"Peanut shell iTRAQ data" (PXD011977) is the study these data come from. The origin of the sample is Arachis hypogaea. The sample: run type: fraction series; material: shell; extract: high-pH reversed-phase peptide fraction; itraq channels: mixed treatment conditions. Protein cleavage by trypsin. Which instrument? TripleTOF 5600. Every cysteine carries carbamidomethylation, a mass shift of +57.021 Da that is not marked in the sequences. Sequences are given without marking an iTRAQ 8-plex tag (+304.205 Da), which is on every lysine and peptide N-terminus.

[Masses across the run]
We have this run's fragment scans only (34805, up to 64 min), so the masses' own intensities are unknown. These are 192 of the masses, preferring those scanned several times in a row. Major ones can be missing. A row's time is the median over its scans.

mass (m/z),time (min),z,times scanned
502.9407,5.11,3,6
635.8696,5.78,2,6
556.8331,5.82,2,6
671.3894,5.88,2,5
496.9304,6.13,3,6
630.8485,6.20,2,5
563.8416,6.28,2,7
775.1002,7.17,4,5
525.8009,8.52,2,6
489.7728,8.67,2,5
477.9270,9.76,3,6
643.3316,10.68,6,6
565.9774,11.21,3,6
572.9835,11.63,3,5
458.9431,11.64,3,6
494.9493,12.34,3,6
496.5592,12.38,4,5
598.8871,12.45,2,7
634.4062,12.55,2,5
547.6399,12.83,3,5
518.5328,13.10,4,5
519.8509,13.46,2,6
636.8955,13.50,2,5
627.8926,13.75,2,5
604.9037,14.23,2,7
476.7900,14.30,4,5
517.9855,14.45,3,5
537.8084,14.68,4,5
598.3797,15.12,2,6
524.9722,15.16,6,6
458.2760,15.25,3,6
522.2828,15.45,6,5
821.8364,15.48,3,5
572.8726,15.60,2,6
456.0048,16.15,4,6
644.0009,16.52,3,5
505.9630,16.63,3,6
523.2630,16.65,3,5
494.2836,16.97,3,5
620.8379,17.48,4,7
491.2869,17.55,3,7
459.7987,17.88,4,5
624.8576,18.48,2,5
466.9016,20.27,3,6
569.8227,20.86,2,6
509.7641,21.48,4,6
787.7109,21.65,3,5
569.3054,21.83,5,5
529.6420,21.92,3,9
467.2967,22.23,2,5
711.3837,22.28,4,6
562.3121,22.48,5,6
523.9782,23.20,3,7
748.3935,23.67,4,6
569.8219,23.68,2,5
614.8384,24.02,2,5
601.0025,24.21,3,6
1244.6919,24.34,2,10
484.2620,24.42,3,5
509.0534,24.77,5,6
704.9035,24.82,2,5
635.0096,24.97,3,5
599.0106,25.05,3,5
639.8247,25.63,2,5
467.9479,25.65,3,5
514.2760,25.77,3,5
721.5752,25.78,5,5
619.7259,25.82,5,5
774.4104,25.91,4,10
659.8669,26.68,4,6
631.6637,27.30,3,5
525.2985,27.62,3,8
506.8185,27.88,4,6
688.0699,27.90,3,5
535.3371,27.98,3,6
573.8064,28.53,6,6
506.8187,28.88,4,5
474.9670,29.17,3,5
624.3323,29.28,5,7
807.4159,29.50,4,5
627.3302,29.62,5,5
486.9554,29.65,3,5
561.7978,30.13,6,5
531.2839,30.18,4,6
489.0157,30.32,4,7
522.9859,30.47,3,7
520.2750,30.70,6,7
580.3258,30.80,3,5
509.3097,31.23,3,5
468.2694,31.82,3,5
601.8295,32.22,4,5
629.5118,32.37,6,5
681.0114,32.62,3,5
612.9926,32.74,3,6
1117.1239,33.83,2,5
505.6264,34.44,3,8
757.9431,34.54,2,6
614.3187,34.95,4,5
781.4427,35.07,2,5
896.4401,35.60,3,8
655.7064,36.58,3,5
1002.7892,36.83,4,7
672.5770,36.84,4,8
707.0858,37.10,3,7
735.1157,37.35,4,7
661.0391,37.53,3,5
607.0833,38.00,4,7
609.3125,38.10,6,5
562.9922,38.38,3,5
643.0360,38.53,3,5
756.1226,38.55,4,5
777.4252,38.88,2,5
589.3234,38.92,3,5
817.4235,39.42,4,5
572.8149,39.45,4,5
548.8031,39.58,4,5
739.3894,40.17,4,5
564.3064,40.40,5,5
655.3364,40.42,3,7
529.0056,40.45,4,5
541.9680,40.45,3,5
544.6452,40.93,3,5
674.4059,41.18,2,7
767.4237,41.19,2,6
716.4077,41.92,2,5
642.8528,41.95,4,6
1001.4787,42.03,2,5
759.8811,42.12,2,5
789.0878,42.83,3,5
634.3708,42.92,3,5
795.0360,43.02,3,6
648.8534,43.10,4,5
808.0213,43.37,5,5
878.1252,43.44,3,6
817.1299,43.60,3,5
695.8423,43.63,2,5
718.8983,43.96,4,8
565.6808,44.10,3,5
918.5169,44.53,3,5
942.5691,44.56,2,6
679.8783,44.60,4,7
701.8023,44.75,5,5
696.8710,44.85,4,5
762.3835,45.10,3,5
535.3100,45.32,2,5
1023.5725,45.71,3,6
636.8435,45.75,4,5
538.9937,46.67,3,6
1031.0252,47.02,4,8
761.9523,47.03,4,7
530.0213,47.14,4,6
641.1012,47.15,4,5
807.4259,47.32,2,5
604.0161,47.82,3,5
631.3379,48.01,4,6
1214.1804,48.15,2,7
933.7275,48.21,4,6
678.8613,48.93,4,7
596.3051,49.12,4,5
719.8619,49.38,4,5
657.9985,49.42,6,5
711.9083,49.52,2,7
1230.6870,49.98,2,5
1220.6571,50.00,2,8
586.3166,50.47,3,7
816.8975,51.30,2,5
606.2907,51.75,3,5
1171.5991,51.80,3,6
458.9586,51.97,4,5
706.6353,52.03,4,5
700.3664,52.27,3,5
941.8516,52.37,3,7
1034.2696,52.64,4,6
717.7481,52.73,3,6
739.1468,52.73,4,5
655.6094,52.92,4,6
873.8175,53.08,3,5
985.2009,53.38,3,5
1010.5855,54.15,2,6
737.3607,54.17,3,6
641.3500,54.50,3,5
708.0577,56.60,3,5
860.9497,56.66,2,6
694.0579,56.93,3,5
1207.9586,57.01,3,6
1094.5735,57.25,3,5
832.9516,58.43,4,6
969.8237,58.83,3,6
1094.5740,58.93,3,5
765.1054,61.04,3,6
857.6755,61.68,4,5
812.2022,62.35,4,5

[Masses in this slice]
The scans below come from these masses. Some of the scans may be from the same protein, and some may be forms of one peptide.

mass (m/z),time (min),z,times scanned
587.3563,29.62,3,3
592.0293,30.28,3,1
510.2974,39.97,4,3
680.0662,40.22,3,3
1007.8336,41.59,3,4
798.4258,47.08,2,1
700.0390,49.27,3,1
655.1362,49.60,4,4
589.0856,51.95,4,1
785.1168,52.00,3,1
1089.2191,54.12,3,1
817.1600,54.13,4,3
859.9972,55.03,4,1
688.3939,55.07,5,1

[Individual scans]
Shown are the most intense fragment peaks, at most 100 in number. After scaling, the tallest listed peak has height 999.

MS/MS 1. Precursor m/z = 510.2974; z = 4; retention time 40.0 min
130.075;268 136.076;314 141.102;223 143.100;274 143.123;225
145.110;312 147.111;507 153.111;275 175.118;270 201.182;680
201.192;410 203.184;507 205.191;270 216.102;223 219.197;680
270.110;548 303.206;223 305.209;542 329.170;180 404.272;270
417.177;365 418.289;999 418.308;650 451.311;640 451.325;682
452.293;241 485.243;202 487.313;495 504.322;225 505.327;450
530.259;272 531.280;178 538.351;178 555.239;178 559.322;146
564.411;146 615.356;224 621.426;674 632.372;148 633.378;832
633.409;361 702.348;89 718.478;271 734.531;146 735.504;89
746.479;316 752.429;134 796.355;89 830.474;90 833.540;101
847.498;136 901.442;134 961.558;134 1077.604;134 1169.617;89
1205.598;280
Assignments:
451.325	y1
564.411	y2
621.426	y3
418.289	b1
505.327	b2
633.378	b3
746.479	b4
961.558	b6
487.313	b2-H2O
718.478	a4
Best match: LSQLTNDEVLGLK
Probability: 99%
Next best: n/a

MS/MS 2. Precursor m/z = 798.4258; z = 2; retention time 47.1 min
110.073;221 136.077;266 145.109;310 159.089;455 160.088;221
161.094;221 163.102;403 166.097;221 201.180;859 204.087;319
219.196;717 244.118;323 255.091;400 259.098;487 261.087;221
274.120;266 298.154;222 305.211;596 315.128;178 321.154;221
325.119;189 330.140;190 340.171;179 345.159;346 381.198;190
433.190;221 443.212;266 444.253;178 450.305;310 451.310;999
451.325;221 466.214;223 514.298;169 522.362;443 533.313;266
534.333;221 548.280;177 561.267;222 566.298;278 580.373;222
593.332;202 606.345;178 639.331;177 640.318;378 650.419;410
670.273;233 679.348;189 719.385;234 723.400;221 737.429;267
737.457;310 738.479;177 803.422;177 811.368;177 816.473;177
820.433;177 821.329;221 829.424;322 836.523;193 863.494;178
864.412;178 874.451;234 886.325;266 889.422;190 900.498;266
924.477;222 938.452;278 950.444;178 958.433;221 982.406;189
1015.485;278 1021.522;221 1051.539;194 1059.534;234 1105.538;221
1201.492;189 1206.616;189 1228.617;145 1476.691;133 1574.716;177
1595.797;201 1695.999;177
Assignments: nothing assigned
Best match: not identified

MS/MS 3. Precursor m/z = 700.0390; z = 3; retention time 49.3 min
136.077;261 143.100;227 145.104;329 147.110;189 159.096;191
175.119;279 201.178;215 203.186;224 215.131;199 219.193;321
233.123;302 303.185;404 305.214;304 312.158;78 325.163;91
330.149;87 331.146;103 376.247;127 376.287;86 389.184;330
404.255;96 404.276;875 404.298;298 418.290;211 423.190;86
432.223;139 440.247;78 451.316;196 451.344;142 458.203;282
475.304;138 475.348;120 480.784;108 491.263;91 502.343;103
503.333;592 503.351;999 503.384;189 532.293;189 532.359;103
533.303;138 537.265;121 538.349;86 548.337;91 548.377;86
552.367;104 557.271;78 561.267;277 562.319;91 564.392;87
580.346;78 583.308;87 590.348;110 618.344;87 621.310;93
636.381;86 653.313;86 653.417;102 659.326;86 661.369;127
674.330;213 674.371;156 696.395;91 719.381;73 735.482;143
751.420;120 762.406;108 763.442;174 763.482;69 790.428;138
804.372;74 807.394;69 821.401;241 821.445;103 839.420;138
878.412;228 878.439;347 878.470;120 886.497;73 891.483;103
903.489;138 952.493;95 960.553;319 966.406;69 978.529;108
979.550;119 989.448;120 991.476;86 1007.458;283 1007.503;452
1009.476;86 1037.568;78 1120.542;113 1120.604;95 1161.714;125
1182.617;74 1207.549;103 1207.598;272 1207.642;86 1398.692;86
Assignments:
175.119	y1
432.223	y3
561.267	y4
821.401	y6
878.439	y7
1120.542	y9
1207.598	y10
404.276	b1
503.351	b2
659.326	y11-H2O 2+
839.420	y14-NH3 2+
960.553	b6-H2O
376.287	a1
475.348	a2
389.184	int. PYQ
136.077	immonium Y
305.214	whole tag
Best match: VVPYQSIEGFIEEQR
Probability: 95%
Next best: n/a

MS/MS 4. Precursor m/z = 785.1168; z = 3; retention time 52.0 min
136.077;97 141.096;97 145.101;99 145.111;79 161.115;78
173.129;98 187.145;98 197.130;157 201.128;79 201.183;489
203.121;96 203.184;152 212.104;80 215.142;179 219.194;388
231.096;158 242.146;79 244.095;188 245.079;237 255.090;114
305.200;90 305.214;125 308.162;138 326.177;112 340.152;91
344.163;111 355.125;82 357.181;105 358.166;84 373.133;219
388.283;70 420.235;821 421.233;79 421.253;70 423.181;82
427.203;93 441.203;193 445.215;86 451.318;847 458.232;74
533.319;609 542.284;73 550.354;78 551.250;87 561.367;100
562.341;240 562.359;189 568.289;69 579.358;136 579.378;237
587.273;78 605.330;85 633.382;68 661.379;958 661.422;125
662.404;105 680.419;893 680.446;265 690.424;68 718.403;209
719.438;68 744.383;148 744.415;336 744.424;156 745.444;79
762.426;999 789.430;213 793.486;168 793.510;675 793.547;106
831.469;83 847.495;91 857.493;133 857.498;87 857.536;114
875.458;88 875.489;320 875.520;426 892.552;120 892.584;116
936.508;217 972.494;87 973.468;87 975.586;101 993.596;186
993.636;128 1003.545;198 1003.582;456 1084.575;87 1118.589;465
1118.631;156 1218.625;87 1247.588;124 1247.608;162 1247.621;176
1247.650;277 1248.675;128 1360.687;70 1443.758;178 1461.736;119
Assignments:
451.318	y1
579.378	y2
680.419	y3
793.510	y4
892.584	y5
993.636	y6
420.235	b1
533.319	b2
661.379	b3
762.426	b4
875.520	b5
1003.582	b6
1118.589	b7
1247.650	b8
561.367	y2-H2O
562.359	y2-NH3
662.404	y3-H2O
744.415	b4-H2O
857.498	b5-H2O
1443.758	b10-H2O
633.382	a3
244.095	int. QD
245.079	int. DE
355.125	int. QDE-H2O
373.133	int. QDE
305.214	whole tag
Best match: DIQTLQDELTVITQK
Probability: 99%
Next best: n/a

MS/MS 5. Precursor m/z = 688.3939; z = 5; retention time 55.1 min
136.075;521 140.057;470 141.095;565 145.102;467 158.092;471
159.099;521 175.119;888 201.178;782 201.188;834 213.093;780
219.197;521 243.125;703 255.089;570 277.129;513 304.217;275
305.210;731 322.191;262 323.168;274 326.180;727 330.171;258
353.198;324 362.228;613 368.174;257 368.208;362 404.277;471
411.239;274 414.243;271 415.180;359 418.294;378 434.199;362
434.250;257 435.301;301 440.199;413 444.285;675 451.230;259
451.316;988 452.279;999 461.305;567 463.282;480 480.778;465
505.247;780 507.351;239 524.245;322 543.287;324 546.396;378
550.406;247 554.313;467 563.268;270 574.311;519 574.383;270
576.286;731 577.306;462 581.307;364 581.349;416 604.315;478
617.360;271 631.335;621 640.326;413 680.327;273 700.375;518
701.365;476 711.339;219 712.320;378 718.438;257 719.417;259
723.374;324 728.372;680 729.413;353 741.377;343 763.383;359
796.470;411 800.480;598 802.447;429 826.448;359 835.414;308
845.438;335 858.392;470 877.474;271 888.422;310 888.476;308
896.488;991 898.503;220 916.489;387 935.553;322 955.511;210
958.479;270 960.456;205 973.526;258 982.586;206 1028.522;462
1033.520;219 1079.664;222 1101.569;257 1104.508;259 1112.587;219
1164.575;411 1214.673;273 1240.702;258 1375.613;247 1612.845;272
Assignments:
175.119	y1
505.247	y4
576.286	y5
802.447	y7
916.489	y8
1240.702	y12
362.228	b1
574.311	b3
631.335	b4
973.526	b7
1101.569	b8
1214.673	b9
158.092	y1-NH3
898.503	y8-H2O
955.511	b7-H2O
305.210	whole tag
Best match: GPN[Deamidated]GLTQQILKPDLIAPGVNILAGWSR
Probability: 90%
Next best: n/a

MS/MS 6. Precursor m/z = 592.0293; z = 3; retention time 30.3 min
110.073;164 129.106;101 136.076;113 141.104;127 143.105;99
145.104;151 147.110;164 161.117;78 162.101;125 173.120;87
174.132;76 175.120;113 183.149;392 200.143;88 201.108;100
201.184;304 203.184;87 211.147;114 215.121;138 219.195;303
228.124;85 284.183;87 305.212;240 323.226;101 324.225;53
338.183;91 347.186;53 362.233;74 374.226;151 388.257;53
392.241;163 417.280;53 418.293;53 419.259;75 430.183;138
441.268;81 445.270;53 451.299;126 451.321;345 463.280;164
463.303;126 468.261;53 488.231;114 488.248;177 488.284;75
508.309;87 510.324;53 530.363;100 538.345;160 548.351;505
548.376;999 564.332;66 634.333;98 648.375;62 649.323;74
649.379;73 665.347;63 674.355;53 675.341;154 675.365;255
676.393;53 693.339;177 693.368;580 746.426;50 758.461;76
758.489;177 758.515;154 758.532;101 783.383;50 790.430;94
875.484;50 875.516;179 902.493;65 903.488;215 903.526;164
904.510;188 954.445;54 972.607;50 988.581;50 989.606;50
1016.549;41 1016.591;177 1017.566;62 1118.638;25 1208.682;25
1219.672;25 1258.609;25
Assignments:
451.321	y1
548.376	y2
758.515	y4
392.241	b1
463.280	b2
693.368	b4
790.430	b5
903.526	b6
1016.591	b7
530.363	y2-H2O
445.270	b2-H2O
675.365	b4-H2O
564.332	a3
875.516	a6
305.212	whole tag
Best match: SAETPLLPLPK
Probability: 95%
Next best: n/a

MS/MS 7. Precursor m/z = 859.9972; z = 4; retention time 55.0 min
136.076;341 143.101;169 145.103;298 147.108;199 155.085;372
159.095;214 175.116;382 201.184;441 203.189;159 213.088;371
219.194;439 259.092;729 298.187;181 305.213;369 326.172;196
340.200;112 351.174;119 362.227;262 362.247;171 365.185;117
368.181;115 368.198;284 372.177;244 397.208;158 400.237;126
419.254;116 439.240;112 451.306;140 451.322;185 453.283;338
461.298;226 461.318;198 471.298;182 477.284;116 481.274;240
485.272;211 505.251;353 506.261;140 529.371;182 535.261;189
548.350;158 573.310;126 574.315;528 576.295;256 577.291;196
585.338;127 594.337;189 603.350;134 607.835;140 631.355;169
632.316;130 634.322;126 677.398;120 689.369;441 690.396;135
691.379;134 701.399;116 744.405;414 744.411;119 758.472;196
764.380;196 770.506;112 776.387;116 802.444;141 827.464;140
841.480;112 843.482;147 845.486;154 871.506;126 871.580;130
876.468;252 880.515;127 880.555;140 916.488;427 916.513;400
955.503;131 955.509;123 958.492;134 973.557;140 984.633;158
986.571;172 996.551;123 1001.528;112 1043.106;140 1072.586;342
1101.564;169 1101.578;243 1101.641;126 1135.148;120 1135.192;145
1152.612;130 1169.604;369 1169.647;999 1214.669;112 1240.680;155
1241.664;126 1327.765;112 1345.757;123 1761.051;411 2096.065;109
Compared with scan 5, this peptide measures about 0.97 Da lighter. Recurring here: that scan's y1, y4, y5, y7, y8 and y12.
Assignments:
175.116	y1
505.251	y4
576.295	y5
689.369	y6
802.444	y7
916.488	y8
1072.586	y10
1169.647	y11
1240.680	y12
677.398	y13 2+
1152.612	y11-NH3
827.464	b6-NH3
955.509	b7-NH3
305.213	whole tag
Best match: GPNGLTQQILKPDLIAPGVNILAGWSR
Probability: 90%
Next best: n/a

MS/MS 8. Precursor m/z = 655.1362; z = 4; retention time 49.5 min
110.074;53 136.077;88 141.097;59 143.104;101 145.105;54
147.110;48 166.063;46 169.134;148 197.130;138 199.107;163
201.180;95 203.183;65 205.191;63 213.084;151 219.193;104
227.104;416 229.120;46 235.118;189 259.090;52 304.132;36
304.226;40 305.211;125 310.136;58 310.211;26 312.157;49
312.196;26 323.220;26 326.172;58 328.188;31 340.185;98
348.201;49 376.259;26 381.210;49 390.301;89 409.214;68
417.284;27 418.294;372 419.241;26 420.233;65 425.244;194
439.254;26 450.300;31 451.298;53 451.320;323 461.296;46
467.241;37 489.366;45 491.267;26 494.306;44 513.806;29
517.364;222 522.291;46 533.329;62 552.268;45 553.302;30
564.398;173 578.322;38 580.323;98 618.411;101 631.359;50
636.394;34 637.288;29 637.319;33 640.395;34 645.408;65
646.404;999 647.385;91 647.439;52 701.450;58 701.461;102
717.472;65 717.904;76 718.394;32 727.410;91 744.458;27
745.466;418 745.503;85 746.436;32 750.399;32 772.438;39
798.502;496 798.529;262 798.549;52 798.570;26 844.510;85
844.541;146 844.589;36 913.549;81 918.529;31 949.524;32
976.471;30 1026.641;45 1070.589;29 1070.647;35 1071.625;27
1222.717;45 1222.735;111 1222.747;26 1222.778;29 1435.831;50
Assignments:
451.320	y1
564.398	y2
701.461	y3
798.502	y4
913.549	y5
1026.641	y6
513.806	y6 2+
1222.747	y8
717.904	y10 2+
418.294	b1
517.364	b2
646.404	b3
745.466	b4
844.541	b5
1070.647	b7
390.301	a1
489.366	a2
618.411	a3
169.134	int. VP-CO
197.130	int. VP
199.107	int. PE-CO
213.084	int. PD
227.104	int. PE
235.118	int. PH
310.136	int. PDP
310.211	int. PVL
312.157	int. DPV
326.172	int. VPE
328.188	int. VEV
340.185	int. PEL
348.201	int. PHI
439.254	int. VPEL
522.291	int. PDPVL
552.268	int. PELPD
637.319	int. PDPVLD
110.074	immonium H
305.211	whole tag
Best match: LVEVVPELPDPVLDPHIK
Probability: 99%
Next best: n/a

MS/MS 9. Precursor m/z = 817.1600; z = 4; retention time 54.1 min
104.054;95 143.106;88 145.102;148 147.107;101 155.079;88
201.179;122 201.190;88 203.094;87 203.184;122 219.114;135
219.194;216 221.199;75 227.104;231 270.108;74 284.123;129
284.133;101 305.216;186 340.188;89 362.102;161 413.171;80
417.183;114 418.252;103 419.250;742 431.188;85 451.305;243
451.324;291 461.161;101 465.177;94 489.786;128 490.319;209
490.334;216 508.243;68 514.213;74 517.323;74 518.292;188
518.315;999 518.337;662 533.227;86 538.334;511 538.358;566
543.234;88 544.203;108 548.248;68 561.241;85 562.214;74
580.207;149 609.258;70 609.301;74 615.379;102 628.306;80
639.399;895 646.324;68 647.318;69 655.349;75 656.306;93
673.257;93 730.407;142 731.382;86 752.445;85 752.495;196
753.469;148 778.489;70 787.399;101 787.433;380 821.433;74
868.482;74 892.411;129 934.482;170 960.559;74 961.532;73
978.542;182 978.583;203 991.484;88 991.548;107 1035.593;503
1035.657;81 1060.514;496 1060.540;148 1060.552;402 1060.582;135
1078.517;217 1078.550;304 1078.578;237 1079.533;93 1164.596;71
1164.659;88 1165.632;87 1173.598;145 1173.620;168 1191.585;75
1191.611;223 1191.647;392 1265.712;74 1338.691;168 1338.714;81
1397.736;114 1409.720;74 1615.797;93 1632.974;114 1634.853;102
Assignments:
451.324	y1
538.358	y2
639.399	y3
752.495	y4
978.583	y6
489.786	y6 2+
1035.593	y7
1164.659	y8
1265.712	y9
419.250	b1
518.315	b2
615.379	b3
730.407	b4
787.433	b5
934.482	b6
1078.550	b8
1191.647	b9
1338.691	b10
1409.720	b11
960.559	y6-H2O
961.532	y6-NH3
1060.540	b8-H2O
1173.620	b9-H2O
490.334	a2
219.114	int. FA
227.104	int. PE
270.108	int. PN[Deamidated]G
284.123	int. EGP
340.188	int. PEL
362.102	int. MDD
413.171	int. EGPE
104.054	immonium M
305.216	whole tag
Best match: NVPN[Deamidated]GFGSIFAMDDVMTEGPELTSK
Probability: 98%
Next best: n/a

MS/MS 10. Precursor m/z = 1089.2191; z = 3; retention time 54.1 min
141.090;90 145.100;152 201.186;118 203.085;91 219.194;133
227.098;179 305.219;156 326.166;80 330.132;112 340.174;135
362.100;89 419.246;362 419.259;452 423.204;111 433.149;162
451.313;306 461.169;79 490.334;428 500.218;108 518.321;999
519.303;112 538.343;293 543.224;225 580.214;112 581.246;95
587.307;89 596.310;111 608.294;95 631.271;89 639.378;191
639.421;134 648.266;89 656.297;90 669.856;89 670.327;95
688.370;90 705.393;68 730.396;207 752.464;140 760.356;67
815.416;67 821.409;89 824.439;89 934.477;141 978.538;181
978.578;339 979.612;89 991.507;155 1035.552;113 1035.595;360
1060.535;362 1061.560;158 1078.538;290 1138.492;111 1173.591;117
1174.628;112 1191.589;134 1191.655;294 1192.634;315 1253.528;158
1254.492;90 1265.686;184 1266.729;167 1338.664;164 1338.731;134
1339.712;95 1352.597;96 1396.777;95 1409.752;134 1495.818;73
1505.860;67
Same neutral mass as scan 9, at another charge and at about the same time. The peaks in common include that scan's b4, b6, b8, b9, y1, y6, y7 and y9.
Assignments:
451.313	y1
538.343	y2
978.578	y6
1035.595	y7
1265.686	y9
1495.818	y11
419.259	b1
518.321	b2
730.396	b4
934.477	b6
991.507	b7
1078.538	b8
1191.655	b9
1409.752	b11
1060.535	b8-H2O
1174.628	b9-NH3
490.334	a2
203.085	int. AM
362.100	int. MDD
461.169	int. MDDV
Best match: NVPN[Deamidated]GFGSIFAMDDVMTEGPELTSK
Probability: 80%
Next best: something else (confidence 20%)

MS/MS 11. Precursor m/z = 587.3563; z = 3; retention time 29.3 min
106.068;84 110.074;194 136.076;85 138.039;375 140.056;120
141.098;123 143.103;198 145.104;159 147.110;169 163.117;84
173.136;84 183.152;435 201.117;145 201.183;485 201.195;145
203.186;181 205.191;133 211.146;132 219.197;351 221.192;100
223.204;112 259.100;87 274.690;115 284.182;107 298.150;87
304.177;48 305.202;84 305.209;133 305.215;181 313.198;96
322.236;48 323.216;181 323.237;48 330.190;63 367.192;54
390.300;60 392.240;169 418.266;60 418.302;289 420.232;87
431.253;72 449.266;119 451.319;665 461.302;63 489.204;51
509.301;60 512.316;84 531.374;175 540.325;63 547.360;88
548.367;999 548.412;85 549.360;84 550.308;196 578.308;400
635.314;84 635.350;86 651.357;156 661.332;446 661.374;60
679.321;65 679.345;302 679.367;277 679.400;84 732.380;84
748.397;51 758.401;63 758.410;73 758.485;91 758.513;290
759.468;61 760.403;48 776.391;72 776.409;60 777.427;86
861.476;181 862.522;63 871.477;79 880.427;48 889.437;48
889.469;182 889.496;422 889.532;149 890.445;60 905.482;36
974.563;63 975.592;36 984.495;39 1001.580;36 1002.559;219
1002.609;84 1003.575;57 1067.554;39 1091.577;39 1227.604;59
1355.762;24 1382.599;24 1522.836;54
Assignments:
451.319	y1
548.367	y2
274.690	y2 2+
758.513	y4
392.240	b1
449.266	b2
578.308	b3
679.367	b4
776.409	b5
889.496	b6
1002.559	b7
431.253	b2-H2O
758.401	b5-H2O
871.477	b6-H2O
550.308	a3
651.357	a4
305.215	whole tag
Best match: SGETPLLPLPK
Probability: 99%
Next best: n/a

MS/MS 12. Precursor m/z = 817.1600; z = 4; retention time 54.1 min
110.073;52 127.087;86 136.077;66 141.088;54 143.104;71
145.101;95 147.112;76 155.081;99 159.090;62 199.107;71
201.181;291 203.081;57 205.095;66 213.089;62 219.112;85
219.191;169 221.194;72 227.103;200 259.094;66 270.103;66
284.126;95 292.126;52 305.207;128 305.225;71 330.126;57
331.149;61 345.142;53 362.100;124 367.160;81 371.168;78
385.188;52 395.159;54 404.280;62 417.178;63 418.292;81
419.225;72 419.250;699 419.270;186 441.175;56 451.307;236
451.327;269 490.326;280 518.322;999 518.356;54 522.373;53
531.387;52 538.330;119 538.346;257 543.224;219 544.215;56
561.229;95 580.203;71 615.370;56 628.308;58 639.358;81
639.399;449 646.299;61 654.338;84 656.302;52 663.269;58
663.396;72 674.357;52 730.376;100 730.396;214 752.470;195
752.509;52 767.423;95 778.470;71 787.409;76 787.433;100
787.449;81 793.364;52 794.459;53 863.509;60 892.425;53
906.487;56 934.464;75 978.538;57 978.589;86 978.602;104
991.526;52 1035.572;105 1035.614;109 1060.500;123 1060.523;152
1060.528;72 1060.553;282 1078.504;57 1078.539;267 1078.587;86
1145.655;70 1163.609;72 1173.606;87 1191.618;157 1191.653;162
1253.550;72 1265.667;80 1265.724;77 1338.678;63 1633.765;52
The same precursor as scan 9 and at about the same time. The peaks in common include scan 9's b5, b8, b10, y1, y2, y3, y6 and y7.
Assignments:
451.327	y1
538.346	y2
639.399	y3
752.470	y4
978.589	y6
1035.614	y7
1265.667	y9
419.250	b1
518.322	b2
615.370	b3
730.396	b4
787.433	b5
991.526	b7
1078.539	b8
1191.618	b9
1338.678	b10
863.509	y5-H2O
1060.528	b8-H2O
1173.606	b9-H2O
490.326	a2
292.126	int. FGS
330.126	int. DDV
362.100	int. MDD
419.225	int. SIFA
561.229	int. PN[Deamidated]GFGS
Best match: NVPN[Deamidated]GFGSIFAMDDVMTEGPELTSK
Probability: 98%
Next best: n/a

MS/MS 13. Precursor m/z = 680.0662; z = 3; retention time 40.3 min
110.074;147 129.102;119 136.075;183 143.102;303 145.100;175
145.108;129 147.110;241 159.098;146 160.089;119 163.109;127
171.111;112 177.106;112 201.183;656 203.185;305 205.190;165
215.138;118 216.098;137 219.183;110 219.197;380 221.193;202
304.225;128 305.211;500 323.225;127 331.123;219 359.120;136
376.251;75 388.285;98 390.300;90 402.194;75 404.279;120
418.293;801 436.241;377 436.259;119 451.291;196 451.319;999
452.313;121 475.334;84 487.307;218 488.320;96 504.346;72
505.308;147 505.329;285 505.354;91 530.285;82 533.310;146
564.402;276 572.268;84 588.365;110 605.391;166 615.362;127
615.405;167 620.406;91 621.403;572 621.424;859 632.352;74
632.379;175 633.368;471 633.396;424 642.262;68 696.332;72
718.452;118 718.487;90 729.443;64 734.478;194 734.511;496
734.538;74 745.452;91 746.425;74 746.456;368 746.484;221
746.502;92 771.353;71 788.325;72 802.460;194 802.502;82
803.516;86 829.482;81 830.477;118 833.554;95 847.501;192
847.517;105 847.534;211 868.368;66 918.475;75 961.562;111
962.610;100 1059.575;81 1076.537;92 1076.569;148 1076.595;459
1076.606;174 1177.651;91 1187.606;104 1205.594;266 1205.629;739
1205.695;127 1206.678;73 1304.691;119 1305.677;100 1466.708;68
Same neutral mass as scan 1, at another charge and at about the same time. Recurring here: scan 1's b1, b2, b4, b6, y1, y2 and y3.
Assignments:
451.319	y1
564.402	y2
621.424	y3
734.511	y4
962.610	y6
418.293	b1
505.329	b2
633.396	b3
746.484	b4
847.517	b5
961.562	b6
1076.595	b7
1205.629	b8
1304.691	b9
802.460	y12-NH3 2+
729.443	b4-NH3
830.477	b5-NH3
1059.575	b7-NH3
1187.606	b8-H2O
390.300	a1
605.391	a3
331.123	int. TND
359.120	int. NDE
305.211	whole tag
Best match: LSQLTNDEVLGLK
Probability: 99%
Next best: n/a

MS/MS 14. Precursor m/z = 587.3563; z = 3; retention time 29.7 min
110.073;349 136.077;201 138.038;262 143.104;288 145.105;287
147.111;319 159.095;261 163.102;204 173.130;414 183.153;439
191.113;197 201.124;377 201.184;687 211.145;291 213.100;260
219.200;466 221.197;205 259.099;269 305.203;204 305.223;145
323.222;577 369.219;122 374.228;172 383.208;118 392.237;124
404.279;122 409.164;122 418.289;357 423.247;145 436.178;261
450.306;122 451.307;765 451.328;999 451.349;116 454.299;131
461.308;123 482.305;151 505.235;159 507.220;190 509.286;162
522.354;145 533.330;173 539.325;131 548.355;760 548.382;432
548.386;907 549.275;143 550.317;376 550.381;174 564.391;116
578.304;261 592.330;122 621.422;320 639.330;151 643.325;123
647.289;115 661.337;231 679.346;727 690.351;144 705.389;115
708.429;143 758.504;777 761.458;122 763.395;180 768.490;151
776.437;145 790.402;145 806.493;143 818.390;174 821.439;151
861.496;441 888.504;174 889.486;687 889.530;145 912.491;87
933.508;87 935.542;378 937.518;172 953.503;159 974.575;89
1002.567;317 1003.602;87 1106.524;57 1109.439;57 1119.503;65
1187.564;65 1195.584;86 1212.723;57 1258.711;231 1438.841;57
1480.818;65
Same precursor as scan 11 and at about the same time. The peaks in common include that scan's b1, b3, b6, b7, y1, y2 and y4.
Assignments:
451.307	y1
548.355	y2
758.504	y4
392.237	b1
578.304	b3
679.346	b4
889.486	b6
1002.567	b7
1212.723	b9
661.337	b4-H2O
550.317	a3
861.496	a6
974.575	a7
Best match: SGETPLLPLPK
Probability: 98%
Next best: n/a

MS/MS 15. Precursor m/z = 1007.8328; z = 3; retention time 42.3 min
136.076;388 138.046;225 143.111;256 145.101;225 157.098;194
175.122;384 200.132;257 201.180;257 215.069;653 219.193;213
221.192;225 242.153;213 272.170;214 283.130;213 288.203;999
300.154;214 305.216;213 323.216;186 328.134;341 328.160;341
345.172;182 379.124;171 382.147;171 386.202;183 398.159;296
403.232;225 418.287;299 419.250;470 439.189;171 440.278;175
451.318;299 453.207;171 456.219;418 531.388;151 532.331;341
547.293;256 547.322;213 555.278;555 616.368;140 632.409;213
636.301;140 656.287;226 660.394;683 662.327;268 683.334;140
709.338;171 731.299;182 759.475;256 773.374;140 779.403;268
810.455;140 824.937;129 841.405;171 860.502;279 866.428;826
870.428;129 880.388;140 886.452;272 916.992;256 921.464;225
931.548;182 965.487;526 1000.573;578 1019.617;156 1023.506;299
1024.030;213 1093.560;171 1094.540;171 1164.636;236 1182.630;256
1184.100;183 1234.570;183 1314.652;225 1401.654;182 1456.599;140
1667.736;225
Assignments: nothing assigned
Best match: unidentified

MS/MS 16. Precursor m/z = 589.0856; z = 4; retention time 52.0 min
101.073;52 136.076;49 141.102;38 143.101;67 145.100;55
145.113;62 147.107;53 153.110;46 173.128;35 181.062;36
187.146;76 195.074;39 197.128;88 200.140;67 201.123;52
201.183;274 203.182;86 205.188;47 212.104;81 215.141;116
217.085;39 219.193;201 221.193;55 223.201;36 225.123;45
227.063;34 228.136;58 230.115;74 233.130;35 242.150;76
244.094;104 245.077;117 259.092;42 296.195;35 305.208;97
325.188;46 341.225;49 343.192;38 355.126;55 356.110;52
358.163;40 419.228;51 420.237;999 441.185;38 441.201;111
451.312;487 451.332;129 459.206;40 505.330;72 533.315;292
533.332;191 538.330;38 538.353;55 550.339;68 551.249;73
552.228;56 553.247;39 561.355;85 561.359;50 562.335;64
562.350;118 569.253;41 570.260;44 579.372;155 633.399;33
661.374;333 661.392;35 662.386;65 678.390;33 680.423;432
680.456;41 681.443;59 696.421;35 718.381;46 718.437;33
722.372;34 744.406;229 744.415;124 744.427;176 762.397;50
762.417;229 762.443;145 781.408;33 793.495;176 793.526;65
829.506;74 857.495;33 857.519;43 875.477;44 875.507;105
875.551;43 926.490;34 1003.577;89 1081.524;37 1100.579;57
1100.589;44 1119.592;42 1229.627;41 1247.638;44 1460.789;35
Same neutral mass as scan 4, in a different charge state and at about the same time. Recurring here: that scan's b4, b5, b6, b8, y1, y2, y3 and y4.
Assignments:
451.312	y1
579.372	y2
680.423	y3
793.495	y4
420.237	b1
533.332	b2
661.374	b3
762.417	b4
875.507	b5
1003.577	b6
1247.638	b8
561.359	y2-H2O
562.350	y2-NH3
875.551	y5-NH3
1460.789	y10-H2O
744.415	b4-H2O
857.495	b5-H2O
1100.589	b7-H2O
1229.627	b8-H2O
505.330	a2
633.399	a3
173.128	int. TV-CO
201.123	int. TV
227.063	int. DE-H2O
245.077	int. DE
343.192	int. IQT
459.206	int. DELT
305.208	whole tag
Best match: DIQTLQDELTVITQK
Probability: 99%
Next best: n/a

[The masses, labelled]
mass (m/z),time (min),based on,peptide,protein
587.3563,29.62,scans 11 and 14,SGETPLLPLPK,a variant or close relative of beta-glucosidase (A0A444YE88)
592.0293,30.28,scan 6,SAETPLLPLPK,beta-glucosidase (A0A444YE88)
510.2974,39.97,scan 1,LSQLTNDEVLGLK,"Histidinol dehydrogenase, chloroplastic (A0A444ZDW2)"
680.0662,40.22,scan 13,LSQLTNDEVLGLK,"Histidinol dehydrogenase, chloroplastic (A0A444ZDW2)"
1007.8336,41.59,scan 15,no label,-
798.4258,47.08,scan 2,no label,-
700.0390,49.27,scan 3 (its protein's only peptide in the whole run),VVPYQSIEGFIEEQR,Transmembrane protein (A0A444WRW1) (rests on one peptide)
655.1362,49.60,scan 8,LVEVVPELPDPVLDPHIK,"a variant or close relative of Histidinol dehydrogenase, chloroplastic (A0A444ZDW2)"
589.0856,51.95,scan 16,DIQTLQDELTVITQK,Proton pump-interactor (A0A445BYS0)
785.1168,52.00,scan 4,DIQTLQDELTVITQK,Proton pump-interactor (A0A445BYS0)
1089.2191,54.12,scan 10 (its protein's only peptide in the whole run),NVPN[Deamidated]GFGSIFAMDDVMTEGPELTSK (uncertain),"Dirigent protein (A0A445BZN7), if the peptide is right (rests on one peptide)"
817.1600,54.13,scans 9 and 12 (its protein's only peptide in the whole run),NVPN[Deamidated]GFGSIFAMDDVMTEGPELTSK,Dirigent protein (A0A445BZN7) (rests on one peptide)
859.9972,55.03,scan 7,GPNGLTQQILKPDLIAPGVNILAGWSR,Subtilisin-like protease SBT1.7 (A0A445ETI5)
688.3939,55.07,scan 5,GPN[Deamidated]GLTQQILKPDLIAPGVNILAGWSR,Subtilisin-like protease SBT1.7 (A0A445ETI5)

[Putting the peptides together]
- Scans 1, 8 and 13: 2 peptides of Histidinol dehydrogenase, chloroplastic (Ahy_B04g069882, A0A444ZDW2) or of its close relatives.
- Scans 6, 11 and 14: 2 peptides of beta-glucosidase (Ahy_B07g088346, A0A444YE88) or of its close relatives.